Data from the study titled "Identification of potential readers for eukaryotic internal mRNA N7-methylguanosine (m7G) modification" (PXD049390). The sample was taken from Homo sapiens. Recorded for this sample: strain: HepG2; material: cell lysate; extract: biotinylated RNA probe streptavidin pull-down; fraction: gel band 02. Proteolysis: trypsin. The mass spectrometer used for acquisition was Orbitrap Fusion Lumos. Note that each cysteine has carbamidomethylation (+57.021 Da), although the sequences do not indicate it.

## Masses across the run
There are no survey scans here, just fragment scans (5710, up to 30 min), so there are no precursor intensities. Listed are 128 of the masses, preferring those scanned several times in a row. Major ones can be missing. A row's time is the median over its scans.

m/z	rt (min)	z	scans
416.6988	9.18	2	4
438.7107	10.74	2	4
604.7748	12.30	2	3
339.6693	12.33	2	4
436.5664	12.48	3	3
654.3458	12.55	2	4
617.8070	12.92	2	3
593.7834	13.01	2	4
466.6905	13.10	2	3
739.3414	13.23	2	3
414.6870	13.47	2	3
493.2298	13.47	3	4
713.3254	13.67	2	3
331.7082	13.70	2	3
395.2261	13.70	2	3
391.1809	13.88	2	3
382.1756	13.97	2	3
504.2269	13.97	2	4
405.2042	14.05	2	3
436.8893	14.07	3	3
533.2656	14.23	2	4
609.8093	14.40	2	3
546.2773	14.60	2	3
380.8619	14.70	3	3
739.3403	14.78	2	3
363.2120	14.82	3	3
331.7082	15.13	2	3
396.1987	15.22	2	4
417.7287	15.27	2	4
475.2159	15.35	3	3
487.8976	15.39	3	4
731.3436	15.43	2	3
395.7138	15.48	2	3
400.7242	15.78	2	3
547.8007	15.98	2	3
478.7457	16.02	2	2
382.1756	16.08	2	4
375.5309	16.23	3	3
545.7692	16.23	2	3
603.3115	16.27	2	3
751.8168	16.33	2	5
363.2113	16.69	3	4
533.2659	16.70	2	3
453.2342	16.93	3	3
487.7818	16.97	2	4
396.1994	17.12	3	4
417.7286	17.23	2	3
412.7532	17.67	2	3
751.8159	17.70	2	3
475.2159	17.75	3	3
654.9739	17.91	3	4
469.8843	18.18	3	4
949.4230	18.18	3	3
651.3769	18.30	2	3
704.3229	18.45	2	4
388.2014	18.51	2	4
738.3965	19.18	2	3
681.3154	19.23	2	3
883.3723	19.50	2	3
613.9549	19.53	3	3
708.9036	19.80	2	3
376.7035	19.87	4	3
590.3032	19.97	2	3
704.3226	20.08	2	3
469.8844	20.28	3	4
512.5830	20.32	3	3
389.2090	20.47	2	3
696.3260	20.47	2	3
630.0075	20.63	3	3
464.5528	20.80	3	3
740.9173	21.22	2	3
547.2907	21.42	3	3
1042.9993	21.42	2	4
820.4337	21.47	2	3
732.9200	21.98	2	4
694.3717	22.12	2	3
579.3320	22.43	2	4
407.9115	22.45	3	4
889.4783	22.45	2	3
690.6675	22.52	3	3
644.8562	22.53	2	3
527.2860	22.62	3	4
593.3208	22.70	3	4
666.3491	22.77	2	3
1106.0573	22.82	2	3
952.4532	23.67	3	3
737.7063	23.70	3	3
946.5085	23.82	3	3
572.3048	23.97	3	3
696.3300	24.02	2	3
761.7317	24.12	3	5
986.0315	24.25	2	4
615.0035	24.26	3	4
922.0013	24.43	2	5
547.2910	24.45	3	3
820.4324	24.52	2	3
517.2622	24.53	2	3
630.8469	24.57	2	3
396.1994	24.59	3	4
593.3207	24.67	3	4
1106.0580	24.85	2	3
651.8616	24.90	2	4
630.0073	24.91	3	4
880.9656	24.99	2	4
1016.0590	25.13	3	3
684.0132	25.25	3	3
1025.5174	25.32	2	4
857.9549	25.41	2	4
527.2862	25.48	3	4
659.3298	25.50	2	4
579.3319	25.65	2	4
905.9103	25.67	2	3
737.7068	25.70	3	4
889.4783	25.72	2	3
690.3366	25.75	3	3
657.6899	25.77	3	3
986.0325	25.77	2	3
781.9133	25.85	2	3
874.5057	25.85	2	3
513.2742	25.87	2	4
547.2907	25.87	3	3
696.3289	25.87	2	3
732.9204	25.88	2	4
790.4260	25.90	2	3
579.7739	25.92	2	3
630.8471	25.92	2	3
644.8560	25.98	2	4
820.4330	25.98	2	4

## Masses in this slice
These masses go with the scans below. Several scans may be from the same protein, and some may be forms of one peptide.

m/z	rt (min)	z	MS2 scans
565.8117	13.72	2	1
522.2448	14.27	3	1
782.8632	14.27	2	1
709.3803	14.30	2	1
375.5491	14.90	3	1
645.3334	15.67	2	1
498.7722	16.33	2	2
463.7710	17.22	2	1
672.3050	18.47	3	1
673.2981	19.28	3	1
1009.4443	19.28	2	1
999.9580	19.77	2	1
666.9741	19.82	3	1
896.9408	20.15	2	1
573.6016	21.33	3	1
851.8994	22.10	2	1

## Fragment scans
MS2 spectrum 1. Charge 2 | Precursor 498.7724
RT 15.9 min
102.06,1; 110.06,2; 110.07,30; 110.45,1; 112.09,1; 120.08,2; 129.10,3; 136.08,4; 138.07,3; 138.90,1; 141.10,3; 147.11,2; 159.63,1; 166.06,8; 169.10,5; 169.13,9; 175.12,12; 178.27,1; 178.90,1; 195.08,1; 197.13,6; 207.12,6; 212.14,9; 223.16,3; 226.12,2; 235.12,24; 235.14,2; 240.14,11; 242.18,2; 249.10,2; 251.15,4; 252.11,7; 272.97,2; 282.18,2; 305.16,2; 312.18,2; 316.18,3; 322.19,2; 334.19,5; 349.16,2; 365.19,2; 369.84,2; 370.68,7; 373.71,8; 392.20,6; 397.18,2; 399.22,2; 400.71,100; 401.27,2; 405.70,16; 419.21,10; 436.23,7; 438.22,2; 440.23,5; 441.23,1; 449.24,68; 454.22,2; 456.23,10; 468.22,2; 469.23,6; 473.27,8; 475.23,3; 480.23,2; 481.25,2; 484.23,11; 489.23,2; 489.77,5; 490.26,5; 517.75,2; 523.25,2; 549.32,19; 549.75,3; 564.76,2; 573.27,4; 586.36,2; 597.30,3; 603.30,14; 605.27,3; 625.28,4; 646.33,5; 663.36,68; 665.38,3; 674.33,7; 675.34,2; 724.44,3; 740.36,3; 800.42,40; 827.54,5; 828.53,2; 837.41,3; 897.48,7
Peptide: VPHNINFR 99%
Source protein: Cleavage and polyadenylation specificity factor subunit 1 (CPSF1, Q10570)
Annotated peaks: y6^2 400.71, y7^2 449.24, y5 663.36, y6 800.42, immonium H 110.07, PH internal 235.12, y4 549.32, y1 175.12, y3-NH3 419.21, a2 169.13, y7 897.48, HN internal 252.11, y3 436.23, PH-CO internal 207.12, b2 197.13, y6-NH3^2 392.20, precursor-H2O^2 489.77, b3 334.19, y5-NH3 646.33, precursor-NH3^2 490.26, b3-H2O 316.18, immonium F 120.08, y2 322.19, PHN internal 349.16, HNI internal 365.19, y2-NH3 305.16, immonium R-NH3 112.09

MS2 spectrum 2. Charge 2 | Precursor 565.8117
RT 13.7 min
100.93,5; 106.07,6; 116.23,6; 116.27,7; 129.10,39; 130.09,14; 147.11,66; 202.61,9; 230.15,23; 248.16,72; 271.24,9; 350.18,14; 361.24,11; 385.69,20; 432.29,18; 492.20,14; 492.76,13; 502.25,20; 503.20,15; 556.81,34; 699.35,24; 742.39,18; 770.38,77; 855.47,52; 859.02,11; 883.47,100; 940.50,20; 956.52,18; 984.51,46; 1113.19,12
Peptide: LNRDAEALTK 90%
Source protein: Cleavage and polyadenylation specificity factor subunit 1 (CPSF1, Q10570)
Annotated peaks: b8 883.47, b7 770.38, y2 248.16, y1 147.11, a8 855.47, b9 984.51, y1-H2O 129.10, precursor-H2O^2 556.81, b6 699.35, y2-H2O 230.15, b7^2 385.69, y4 432.29, a7 742.39, a9 956.52, b6^2 350.18, y1-NH3 130.09, b9^2 492.76, y3 361.24

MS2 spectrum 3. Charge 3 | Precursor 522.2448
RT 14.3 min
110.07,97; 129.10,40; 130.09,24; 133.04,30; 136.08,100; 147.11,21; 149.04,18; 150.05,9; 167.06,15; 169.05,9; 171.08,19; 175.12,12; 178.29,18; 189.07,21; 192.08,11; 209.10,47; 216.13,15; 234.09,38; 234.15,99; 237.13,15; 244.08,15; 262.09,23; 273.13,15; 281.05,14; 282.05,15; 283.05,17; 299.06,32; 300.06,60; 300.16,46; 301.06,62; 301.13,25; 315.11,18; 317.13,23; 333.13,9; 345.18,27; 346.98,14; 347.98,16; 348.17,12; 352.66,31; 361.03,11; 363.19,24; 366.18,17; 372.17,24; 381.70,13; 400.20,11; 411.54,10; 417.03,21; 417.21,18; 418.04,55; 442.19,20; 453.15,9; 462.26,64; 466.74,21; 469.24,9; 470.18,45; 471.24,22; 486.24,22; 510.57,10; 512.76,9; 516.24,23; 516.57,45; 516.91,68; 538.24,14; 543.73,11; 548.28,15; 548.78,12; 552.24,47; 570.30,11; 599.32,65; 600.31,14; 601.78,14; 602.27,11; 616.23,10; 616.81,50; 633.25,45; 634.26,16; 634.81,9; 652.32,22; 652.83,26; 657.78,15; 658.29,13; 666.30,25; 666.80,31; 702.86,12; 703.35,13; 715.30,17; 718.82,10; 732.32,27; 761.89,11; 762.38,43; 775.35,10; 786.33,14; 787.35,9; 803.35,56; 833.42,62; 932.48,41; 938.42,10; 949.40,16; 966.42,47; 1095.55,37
Peptide: CTAHYVAYHVESK 99%
Source protein: Cleavage and polyadenylation specificity factor subunit 1 (CPSF1, Q10570)
Annotated peaks: immonium Y 136.08, y2 234.15, immonium H 110.07, precursor-NH3^3 iso1 516.91, y5 599.32, y4 462.26, y7 833.42, b7 803.35, y10^2 616.81, b8 966.42, AH internal 209.10, b9^2 552.24, y5^2 300.16, b5 633.25, precursor-NH3^3 516.57, b4 470.18, y6 762.38, y1-H2O 129.10, a2 234.09, y9 1095.55, b11^2 iso1 666.80, a1 133.04, y3-H2O 345.18, b6 732.32, y11^2 iso1 652.83, HY internal 301.13, b11^2 666.30, y1-NH3 130.09, AHY internal 372.17, y3 363.19, precursor-H2O^3 516.24, b5^2 317.13, b2 262.09, y11^2 652.32, AHYV internal 471.24, y1 147.11, a4 442.19, b3-H2O 315.11, y7^2 417.21, HVE internal 366.18, HV internal 237.13, y2-H2O 216.13, y9^2 548.28, HY-CO internal 273.13, b2-H2O 244.08, b10^2 601.78, y6^2 381.70, y12^2 iso1 703.35, HVE-H2O internal 348.17, y12^2 702.86, HYV internal 400.20, a8 938.42, a7 775.35, y10^3 411.54, b3 333.13

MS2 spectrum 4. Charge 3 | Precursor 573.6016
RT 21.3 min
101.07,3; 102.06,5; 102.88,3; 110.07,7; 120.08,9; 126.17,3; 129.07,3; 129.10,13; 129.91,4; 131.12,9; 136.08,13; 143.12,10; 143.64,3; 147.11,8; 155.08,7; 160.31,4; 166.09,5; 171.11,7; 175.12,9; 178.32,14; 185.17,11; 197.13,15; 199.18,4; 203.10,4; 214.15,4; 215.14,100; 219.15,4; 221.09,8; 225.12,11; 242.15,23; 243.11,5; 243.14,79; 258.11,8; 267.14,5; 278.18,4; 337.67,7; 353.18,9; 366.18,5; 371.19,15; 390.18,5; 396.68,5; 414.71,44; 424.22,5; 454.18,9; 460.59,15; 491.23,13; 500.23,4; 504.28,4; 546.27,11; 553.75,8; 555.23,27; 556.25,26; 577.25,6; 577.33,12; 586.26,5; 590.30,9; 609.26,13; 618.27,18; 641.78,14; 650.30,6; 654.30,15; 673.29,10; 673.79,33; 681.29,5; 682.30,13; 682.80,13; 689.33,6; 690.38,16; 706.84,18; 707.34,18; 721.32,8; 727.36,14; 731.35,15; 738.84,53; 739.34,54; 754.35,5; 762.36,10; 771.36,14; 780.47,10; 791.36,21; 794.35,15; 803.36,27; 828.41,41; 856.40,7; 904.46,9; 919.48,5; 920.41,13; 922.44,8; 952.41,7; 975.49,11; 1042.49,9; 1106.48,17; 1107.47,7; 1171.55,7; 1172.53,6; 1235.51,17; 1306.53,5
Peptide: IELQEWEHVTCM(+15.99)K 99%
Source protein: Cleavage and polyadenylation specificity factor subunit 1 (CPSF1, Q10570)
Annotated peaks: a2 215.14, b2 243.14, y11^2 iso1 739.34, y11^2 738.84, y10-NH3^2 673.79, y12^2 803.36, y4 555.23, LQ internal 242.15, y6 791.36, y11-CH4SO^2 iso1 707.34, y11-CH4SO^2 706.84, y9^2 618.27, y8 1106.48, y12-H2O^2 794.35, y5 654.30, ELQ internal 371.19, y6-CH4SO 727.36, y12-CH4SO^2 771.36, y10^2 iso1 682.80, y1-H2O 129.10, y10^2 682.30, y7 920.41, y9-H2O^2 609.26, y4-CH4SO 491.23, b2-H2O 225.12, y10-H2O^2 673.29, y3 454.18, y8-CH4SO 1042.49, ELQ-H2O internal 353.18, y5-CH4SO 590.30, QE internal 258.11, y1 147.11, y8^2 553.75, y7-CH4SO 856.40, immonium H 110.07, y10-CH4SO^2 650.30, EHV internal 366.18, y3-CH4SO 390.18, immonium E 102.06, LQ-CO internal 214.15, immonium Q 101.07

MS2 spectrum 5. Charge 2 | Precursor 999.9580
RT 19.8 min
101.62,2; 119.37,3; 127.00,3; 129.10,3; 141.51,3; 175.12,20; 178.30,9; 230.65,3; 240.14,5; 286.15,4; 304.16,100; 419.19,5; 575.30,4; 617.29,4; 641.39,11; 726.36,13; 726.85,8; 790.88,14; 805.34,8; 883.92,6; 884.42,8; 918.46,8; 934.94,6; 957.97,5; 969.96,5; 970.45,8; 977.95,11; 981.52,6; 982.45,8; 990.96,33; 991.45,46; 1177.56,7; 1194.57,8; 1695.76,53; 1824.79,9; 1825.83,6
Peptide: MTGEEKEFETIERDER 90%
Source protein: Cleavage and polyadenylation specificity factor subunit 1 (CPSF1, Q10570)
Annotated peaks: y2 304.16, b14 1695.76, precursor-NH3^2 991.45, precursor-H2O^2 990.96, y1 175.12, b13^2 790.88, y11^2 726.36, b15 1824.79, y14^2 iso1 884.42, b7 805.34, y7 918.46, y9 1194.57, y9-NH3 1177.56, y14^2 883.92, y3 419.19, y2-H2O 286.15

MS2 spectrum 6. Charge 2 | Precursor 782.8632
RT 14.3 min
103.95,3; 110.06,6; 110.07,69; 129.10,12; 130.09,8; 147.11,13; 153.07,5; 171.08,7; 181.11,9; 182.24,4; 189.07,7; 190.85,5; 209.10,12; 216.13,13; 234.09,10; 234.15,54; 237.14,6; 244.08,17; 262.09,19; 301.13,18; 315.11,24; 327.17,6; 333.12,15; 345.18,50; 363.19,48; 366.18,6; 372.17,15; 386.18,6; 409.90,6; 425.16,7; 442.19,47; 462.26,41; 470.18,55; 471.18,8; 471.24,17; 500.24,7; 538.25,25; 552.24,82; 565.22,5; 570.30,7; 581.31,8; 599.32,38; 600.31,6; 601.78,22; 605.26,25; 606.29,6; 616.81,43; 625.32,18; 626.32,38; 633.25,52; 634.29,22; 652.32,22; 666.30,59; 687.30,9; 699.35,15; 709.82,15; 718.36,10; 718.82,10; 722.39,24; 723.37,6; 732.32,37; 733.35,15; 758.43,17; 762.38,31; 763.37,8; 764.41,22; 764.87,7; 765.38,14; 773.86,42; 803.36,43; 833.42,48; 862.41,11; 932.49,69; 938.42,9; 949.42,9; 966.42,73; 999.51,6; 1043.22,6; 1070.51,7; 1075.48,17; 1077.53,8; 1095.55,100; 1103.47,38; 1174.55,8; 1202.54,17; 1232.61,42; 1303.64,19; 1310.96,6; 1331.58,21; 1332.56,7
The same neutral mass as scan 3, at another charge and at about the same time. Shared peaks include that scan's y2, y3, y4, y5, y6, y7, y9 and y10^2.
Peptide: CTAHYVAYHVESK 99%
Source protein: Cleavage and polyadenylation specificity factor subunit 1 (CPSF1, Q10570)
Annotated peaks: y9 1095.55, b9^2 552.24, b8 966.42, immonium H 110.07, y8 932.49, b11^2 666.30, b4 470.18, y2 234.15, b5 633.25, y3-H2O 345.18, y7 833.42, y3 363.19, a4 442.19, b7 803.36, y10^2 616.81, y10 1232.61, precursor-H2O^2 773.86, y4 462.26, y5 599.32, b9 1103.47, b6 732.32, y6 762.38, a5 605.26, b3-H2O 315.11, b10^2 601.78, b11 1331.58, b2 262.09, y11 1303.64, HY internal 301.13, b10 1202.54, AHYV internal 471.24, b2-H2O 244.08, a9 1075.48, b12^2 709.82, AHY internal 372.17, b3 333.12, y1 147.11, y2-H2O 216.13, y1-H2O 129.10, AH internal 209.10, a2 234.09, AH-CO internal 181.11, a8 938.42, a10 1174.55, y1-NH3 130.09, y5-H2O 581.31, HVE internal 366.18, HV internal 237.14

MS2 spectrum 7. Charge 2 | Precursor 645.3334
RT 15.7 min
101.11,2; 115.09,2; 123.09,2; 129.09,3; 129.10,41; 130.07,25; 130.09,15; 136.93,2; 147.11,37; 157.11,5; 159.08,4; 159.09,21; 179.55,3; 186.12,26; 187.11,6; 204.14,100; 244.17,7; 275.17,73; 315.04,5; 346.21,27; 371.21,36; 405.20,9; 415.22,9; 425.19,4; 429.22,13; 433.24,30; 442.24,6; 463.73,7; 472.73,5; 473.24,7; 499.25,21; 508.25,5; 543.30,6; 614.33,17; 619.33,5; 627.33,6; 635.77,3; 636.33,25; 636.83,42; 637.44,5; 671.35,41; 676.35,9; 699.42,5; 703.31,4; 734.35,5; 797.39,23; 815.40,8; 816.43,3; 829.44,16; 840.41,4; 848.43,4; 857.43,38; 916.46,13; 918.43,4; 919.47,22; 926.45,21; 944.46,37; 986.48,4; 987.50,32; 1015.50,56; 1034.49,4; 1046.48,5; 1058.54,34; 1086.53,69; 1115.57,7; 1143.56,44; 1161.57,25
Peptide: RVDATAGWSAAGK 99%
Source protein: Cleavage and polyadenylation specificity factor subunit 1 (CPSF1, Q10570)
Annotated peaks: y2 204.14, y3 275.17, b11 1086.53, b10 1015.50, b12 1143.56, precursor-NH3^2 636.83, y1-H2O 129.10, b7 671.35, b8 857.43, b9 944.46, y1 147.11, b3 371.21, a11 1058.54, a10 987.50, y5 433.24, y4 346.21, y2-H2O 186.12, precursor-H2O^2 636.33, y10 919.47, b10-H2O^2 499.25, b9-H2O 926.45, immonium W 159.09, b6 614.33, a8 829.44, y1-NH3 130.09, a9 916.46, b8^2 429.22, y7 676.35, b9-H2O^2 463.73, a12 1115.57, b5 543.30, b4 442.24, y2-NH3 187.11, b10^2 508.25, b9^2 472.73, y9 848.43, SA internal 159.08, b8-NH3 840.41, y11 1034.49, immonium K 101.11

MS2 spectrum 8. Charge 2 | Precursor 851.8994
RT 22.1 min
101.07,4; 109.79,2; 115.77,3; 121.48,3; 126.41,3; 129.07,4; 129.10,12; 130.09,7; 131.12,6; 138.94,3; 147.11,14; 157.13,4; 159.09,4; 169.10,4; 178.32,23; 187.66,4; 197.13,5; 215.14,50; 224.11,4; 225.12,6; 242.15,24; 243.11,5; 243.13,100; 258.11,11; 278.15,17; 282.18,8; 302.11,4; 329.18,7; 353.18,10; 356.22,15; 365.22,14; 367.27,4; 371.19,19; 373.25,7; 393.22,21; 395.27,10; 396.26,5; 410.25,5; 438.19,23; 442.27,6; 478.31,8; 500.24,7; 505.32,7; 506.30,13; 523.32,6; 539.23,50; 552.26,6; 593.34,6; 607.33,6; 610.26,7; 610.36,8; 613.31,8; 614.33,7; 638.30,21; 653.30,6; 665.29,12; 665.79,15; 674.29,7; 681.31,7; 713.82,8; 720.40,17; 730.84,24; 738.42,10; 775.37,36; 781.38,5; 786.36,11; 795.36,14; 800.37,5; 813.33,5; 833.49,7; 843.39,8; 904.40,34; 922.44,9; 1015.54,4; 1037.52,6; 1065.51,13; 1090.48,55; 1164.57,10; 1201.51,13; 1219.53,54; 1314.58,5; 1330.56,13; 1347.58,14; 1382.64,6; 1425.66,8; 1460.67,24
Relative to scan 4, the neutral mass is about 16.00 Da lighter. Recurring here: scan 4's b2 and y1. Moved by the same mass: scan 4's y3 to 438.19, y4 to 539.23, y5 to 638.30, y6 to 775.37, y7 to 904.40.
Peptide: IELQEWEHVTCMK 99%
Source protein: Cleavage and polyadenylation specificity factor subunit 1 (CPSF1, Q10570)
Annotated peaks: b2 243.13, y8 1090.48, y9 1219.53, a2 215.14, y4 539.23, y6 775.37, y7 904.40, y11 1460.67, y11^2 730.84, LQ internal 242.15, y3 438.19, y5 638.30, ELQ internal 371.19, y2 278.15, y10-NH3^2 665.79, b3 356.22, y1 147.11, y10 1347.58, y12^2 795.36, y10-NH3 1330.56, y9-H2O 1201.51, b8 1065.51, y1-H2O 129.10, y10-H2O^2 665.29, y12-H2O^2 786.36, QE internal 258.11, ELQ-H2O internal 353.18, b9 1164.57, precursor-NH3^2 843.39, b5 613.31, b11 1425.66, y10^2 674.29, ELQE internal 500.24, y1-NH3 130.09, y9^2 610.26, WEHV internal 552.26, b2-H2O 225.12, b6-H2O 781.38, immonium W 159.09, immonium Q 101.07

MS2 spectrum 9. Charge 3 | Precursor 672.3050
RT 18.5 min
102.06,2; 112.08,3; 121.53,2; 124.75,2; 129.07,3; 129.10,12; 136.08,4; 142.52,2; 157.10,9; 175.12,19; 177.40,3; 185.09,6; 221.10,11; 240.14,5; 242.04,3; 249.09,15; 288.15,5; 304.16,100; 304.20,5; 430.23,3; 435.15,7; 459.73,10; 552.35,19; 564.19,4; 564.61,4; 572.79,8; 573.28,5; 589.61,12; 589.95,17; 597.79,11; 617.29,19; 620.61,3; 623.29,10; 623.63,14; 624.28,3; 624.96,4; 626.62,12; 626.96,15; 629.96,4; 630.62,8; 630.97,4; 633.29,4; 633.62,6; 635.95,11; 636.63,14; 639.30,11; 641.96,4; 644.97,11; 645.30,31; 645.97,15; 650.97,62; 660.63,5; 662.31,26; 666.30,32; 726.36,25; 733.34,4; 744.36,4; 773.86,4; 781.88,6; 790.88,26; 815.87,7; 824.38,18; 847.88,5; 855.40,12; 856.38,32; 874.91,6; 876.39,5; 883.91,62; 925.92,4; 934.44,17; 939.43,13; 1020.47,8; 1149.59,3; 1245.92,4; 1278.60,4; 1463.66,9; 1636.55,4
Against scan 5, this peptide measures about 15.99 Da heavier. The peaks in common include scan 5's y1, y2, y11^2 and y14^2.
Peptide: M(+15.99)TGEEKEFETIERDER 99%
Source protein: Cleavage and polyadenylation specificity factor subunit 1 (CPSF1, Q10570)
Annotated peaks: y2 304.16, precursor-CH4SO^3 650.97, y14^2 883.91, b14^2 856.38, precursor-H2O^3 666.30, y10^2 662.31, y12^2 790.88, y11^2 726.36, y1 175.12, y15^2 934.44, y14^3 iso1 589.95, b2 249.09, y15^3 iso1 623.63, y13^2 855.40, y14^3 589.61, y9^2 597.79, a2 221.10, y7^2 459.73, y15^3 623.29, b4 435.15, y14-H2O^2 874.91, b2-CH4SO 185.09, y12-H2O^2 781.88, b14-NH3^2 847.88, y4^2 288.15, y15-NH3^2 925.92, b5 564.19, immonium E 102.06

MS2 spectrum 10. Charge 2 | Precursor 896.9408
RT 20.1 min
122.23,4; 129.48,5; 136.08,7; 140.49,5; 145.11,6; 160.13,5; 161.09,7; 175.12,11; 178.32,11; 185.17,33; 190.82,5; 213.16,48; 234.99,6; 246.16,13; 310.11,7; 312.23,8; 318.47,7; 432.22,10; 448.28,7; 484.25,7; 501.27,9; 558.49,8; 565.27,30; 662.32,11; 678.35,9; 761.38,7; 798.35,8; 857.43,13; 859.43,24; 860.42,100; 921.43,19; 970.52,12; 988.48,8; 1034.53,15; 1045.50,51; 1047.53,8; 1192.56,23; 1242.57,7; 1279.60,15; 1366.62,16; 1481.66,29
Peptide: VLVDSSFGQPTTQ(+0.98)GEAR 95%
Source protein: Cleavage and polyadenylation specificity factor subunit 1 (CPSF1, Q10570)
Annotated peaks: y8 860.42, y10 1045.50, b2 213.16, a2 185.17, y14 1481.66, y11 1192.56, y13 1366.62, y12 1279.60, y2 246.16, y6 662.32, y1 175.12, y4 432.22, b3 312.23, y9 988.48

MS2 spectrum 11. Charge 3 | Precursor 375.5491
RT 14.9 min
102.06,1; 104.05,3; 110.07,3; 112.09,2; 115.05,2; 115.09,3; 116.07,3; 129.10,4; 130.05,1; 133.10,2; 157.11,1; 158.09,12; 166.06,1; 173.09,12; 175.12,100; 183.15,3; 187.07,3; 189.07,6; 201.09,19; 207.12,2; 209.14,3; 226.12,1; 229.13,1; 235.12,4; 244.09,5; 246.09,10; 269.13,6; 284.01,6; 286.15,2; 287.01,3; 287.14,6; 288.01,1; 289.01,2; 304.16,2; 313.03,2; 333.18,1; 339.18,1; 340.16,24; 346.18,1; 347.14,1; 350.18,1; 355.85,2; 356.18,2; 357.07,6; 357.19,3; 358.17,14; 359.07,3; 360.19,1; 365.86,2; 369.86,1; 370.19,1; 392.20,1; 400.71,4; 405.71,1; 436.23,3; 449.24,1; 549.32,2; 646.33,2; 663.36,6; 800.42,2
Against scan 1, the neutral mass is about 128.10 Da heavier. Recurring here: scan 1's y1, y3, y4, y5, y6, y6^2 and y7^2.
Peptide: KVPHNINFR 99%
Source protein: Cleavage and polyadenylation specificity factor subunit 1 (CPSF1, Q10570)
Annotated peaks: y1 175.12, y1-NH3 158.09, y5 663.36, y6^2 400.71, PH internal 235.12, y3 436.23, immonium H 110.07, immonium R-NH3 112.09, y4 549.32, y6 800.42, PH-CO internal 207.12, y5-NH3 646.33, y1-H2O 157.11, y6-NH3^2 392.20, y7^2 449.24

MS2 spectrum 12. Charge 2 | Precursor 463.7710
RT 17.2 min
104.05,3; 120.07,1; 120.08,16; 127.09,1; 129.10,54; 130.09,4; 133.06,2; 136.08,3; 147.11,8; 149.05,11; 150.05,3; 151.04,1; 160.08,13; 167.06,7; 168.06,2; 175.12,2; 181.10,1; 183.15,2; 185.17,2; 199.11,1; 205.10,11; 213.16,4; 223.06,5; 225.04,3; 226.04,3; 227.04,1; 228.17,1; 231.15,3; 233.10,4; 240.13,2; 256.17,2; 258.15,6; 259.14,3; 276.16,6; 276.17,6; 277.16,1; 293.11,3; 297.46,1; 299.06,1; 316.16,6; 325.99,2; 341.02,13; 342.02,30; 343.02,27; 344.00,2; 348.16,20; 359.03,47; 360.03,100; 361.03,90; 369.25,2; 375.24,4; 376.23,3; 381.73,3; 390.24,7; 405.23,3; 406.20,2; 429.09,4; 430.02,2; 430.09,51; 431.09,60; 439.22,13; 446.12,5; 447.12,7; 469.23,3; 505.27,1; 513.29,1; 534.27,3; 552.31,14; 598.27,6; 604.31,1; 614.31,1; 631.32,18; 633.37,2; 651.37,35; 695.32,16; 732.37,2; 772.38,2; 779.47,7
Peptide: FKVLYEK 99%
Source protein: Cleavage and polyadenylation specificity factor subunit 1 (CPSF1, Q10570)
Annotated peaks: y1-H2O 129.10, immonium F 120.08, y4 552.31, y3 439.22, y1 147.11, y6 779.47, y6^2 390.24, y2-H2O 258.15, b2 276.17, b3 375.24, y1-NH3 130.09, y6-NH3^2 381.73, immonium Y 136.08, b2-NH3 259.14

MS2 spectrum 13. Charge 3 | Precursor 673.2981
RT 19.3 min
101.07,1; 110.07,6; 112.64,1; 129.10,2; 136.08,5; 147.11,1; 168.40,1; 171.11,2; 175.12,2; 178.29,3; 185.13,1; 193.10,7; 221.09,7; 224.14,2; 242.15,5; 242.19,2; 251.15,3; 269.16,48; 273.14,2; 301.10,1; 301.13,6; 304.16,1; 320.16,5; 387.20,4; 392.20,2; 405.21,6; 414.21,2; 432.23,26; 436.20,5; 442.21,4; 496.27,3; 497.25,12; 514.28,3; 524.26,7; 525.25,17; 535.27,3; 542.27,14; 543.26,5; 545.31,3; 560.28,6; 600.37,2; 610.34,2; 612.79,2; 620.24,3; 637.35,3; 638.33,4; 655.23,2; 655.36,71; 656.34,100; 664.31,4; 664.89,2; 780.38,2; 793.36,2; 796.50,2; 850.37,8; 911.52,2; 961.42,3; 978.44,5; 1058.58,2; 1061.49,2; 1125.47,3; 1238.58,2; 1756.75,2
Peptide: GYVAAGTCLM(+15.99)QGEEVTCR 90%
Source protein: Cleavage and polyadenylation specificity factor subunit 1 (CPSF1, Q10570)
Annotated peaks: y7 850.37, b2 221.09, a2 193.10, b3 320.16, y3 436.20, y8 978.44, immonium Y 136.08, y5 664.31, y4 535.27, y9 1125.47, y8-NH3 961.42, y1 175.12, y6 793.36, immonium Q 101.07

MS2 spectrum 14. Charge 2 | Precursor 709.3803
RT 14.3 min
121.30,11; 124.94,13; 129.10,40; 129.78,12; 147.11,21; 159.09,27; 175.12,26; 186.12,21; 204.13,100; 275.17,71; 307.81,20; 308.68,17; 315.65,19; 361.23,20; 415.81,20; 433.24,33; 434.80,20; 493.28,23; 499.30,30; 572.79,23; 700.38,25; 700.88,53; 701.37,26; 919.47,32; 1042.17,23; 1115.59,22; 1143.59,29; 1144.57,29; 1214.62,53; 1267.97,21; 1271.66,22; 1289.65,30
Relative to scan 7, the neutral mass is about 128.09 Da heavier. The peaks in common include scan 7's y1, y2, y3, y5 and y10. Shifted by that mass: that scan's b3 to 499.30 (b4 here), b10 to 1143.59 (b11 here), b11 to 1214.62 (b12 here), b12 to 1271.66 (b13 here).
Peptide: KRVDATAGWSAAGK 90%
Source protein: Cleavage and polyadenylation specificity factor subunit 1 (CPSF1, Q10570)
Annotated peaks: y2 204.13, y3 275.17, b12 1214.62, precursor-NH3^2 700.88, y1-H2O 129.10, y5 433.24, y10 919.47, y13 1289.65, b4 499.30, b11 1143.59, immonium W 159.09, precursor-H2O^2 700.38, a11 1115.59, b13 1271.66, y2-H2O 186.12, y1 147.11

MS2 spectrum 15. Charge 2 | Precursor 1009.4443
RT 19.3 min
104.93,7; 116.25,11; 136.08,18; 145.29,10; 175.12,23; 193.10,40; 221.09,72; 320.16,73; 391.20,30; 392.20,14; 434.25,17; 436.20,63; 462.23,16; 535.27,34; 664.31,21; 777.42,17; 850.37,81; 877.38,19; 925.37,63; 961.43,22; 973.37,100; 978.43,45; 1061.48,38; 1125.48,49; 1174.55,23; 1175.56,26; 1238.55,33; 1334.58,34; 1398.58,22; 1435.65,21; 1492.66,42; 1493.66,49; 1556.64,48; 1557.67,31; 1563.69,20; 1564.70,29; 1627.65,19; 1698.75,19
The same neutral mass as scan 13, in a different charge state and at about the same time. Recurring here: that scan's b3, y1, y3, y4, y5, y7, y8 and y9.
Peptide: GYVAAGTCLM(+15.99)QGEEVTCR 99%
Source protein: Cleavage and polyadenylation specificity factor subunit 1 (CPSF1, Q10570)
Annotated peaks: y7 850.37, b3 320.16, b2 221.09, y3 436.20, y9 1125.48, y13-CH4SO iso1 1493.66, y13 1556.64, y8 978.43, y13-CH4SO 1492.66, a2 193.10, y9-CH4SO 1061.48, y11-CH4SO 1334.58, y4 535.27, y10 1238.55, b4 391.20, b15-H2O 1564.70, y10-CH4SO iso1 1175.56, y10-CH4SO 1174.55, y1 175.12, y11 1398.58, y5 664.31, y14-CH4SO 1563.69, y15 1698.75, immonium Y 136.08, b5 462.23

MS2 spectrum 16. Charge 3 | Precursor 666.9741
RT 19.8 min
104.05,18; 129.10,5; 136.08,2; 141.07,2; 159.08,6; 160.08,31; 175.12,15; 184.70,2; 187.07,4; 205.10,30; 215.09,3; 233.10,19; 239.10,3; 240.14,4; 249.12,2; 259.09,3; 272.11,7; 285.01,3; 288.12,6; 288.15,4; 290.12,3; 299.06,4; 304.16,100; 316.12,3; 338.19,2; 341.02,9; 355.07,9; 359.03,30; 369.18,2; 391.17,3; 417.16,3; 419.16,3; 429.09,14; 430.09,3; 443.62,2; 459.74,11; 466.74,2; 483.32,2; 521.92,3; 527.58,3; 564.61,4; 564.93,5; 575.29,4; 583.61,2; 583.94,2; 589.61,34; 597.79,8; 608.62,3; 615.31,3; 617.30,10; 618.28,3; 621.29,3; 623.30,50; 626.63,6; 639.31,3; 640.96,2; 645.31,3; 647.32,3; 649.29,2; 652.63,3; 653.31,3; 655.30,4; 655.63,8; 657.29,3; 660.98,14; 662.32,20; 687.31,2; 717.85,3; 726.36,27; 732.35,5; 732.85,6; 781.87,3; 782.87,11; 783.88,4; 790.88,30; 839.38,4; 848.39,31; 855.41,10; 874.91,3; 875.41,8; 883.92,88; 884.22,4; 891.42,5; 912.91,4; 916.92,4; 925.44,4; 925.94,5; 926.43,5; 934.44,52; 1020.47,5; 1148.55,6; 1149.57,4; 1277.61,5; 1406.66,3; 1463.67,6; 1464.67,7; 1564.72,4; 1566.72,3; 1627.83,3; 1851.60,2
Same neutral mass as scan 5, in a different charge state and at about the same time. Shared peaks include scan 5's y1, y2, y11^2 and y14^2.
Peptide: MTGEEKEFETIERDER 99%
Source protein: Cleavage and polyadenylation specificity factor subunit 1 (CPSF1, Q10570)
Annotated peaks: y2 304.16, y14^2 883.92, y15^2 934.44, y15^3 623.30, y14^3 589.61, b14^2 848.39, y12^2 790.88, a2 205.10, y11^2 726.36, y10^2 662.32, b2 233.10, immonium M 104.05, y1 175.12, precursor-H2O^3 660.98, y7^2 459.74, y13^2 855.41, y14-NH3^2 875.41, y9^2 597.79, b3-H2O 272.11, TG internal 159.08, TGE internal 288.12, y15-H2O^2 iso1 925.94, GE internal 187.07, y4^2 288.15, b14-H2O^2 839.38, b15^2 912.91, y4 575.29, y15-H2O^2 925.44, y10-H2O^2 653.31, b3 290.12, TGEE internal 417.16, b2-H2O 215.09, GEE internal 316.12, y11-NH3^2 717.85, b13-H2O^2 781.87, a4 391.17, y14-H2O^2 874.91, EE internal 259.09, b4 419.16, y5-NH3 687.31, TG-H2O internal 141.07

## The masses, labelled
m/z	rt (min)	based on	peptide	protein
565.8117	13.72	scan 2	LNRDAEALTK	CPSF1
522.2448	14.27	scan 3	CTAHYVAYHVESK	CPSF1
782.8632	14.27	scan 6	CTAHYVAYHVESK	CPSF1
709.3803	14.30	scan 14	KRVDATAGWSAAGK	CPSF1
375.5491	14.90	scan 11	KVPHNINFR	CPSF1
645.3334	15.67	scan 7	RVDATAGWSAAGK	CPSF1
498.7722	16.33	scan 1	VPHNINFR	CPSF1
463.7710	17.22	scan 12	FKVLYEK	CPSF1
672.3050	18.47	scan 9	M(+15.99)TGEEKEFETIERDER	CPSF1
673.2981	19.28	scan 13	GYVAAGTCLM(+15.99)QGEEVTCR	CPSF1
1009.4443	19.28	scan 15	GYVAAGTCLM(+15.99)QGEEVTCR	CPSF1
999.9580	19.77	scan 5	MTGEEKEFETIERDER	CPSF1
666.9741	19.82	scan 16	MTGEEKEFETIERDER	CPSF1
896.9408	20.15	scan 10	VLVDSSFGQPTTQ(+0.98)GEAR	CPSF1
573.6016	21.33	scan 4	IELQEWEHVTCM(+15.99)K	CPSF1
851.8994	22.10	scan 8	IELQEWEHVTCMK	CPSF1

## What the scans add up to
- Scans 1, 2, 3, 4, 5, 6, 7, 8, 9, 10, 11, 12, 13, 14, 15 and 16: 11 peptides of Cleavage and polyadenylation specificity factor subunit 1 (CPSF1, Q10570). These scans cover residues 43-52, 422-435, 817-833, 894-902, 1020-1032, 1050-1065, 1092-1104, 1119-1136 and 1160-1166 of its 1443 residues.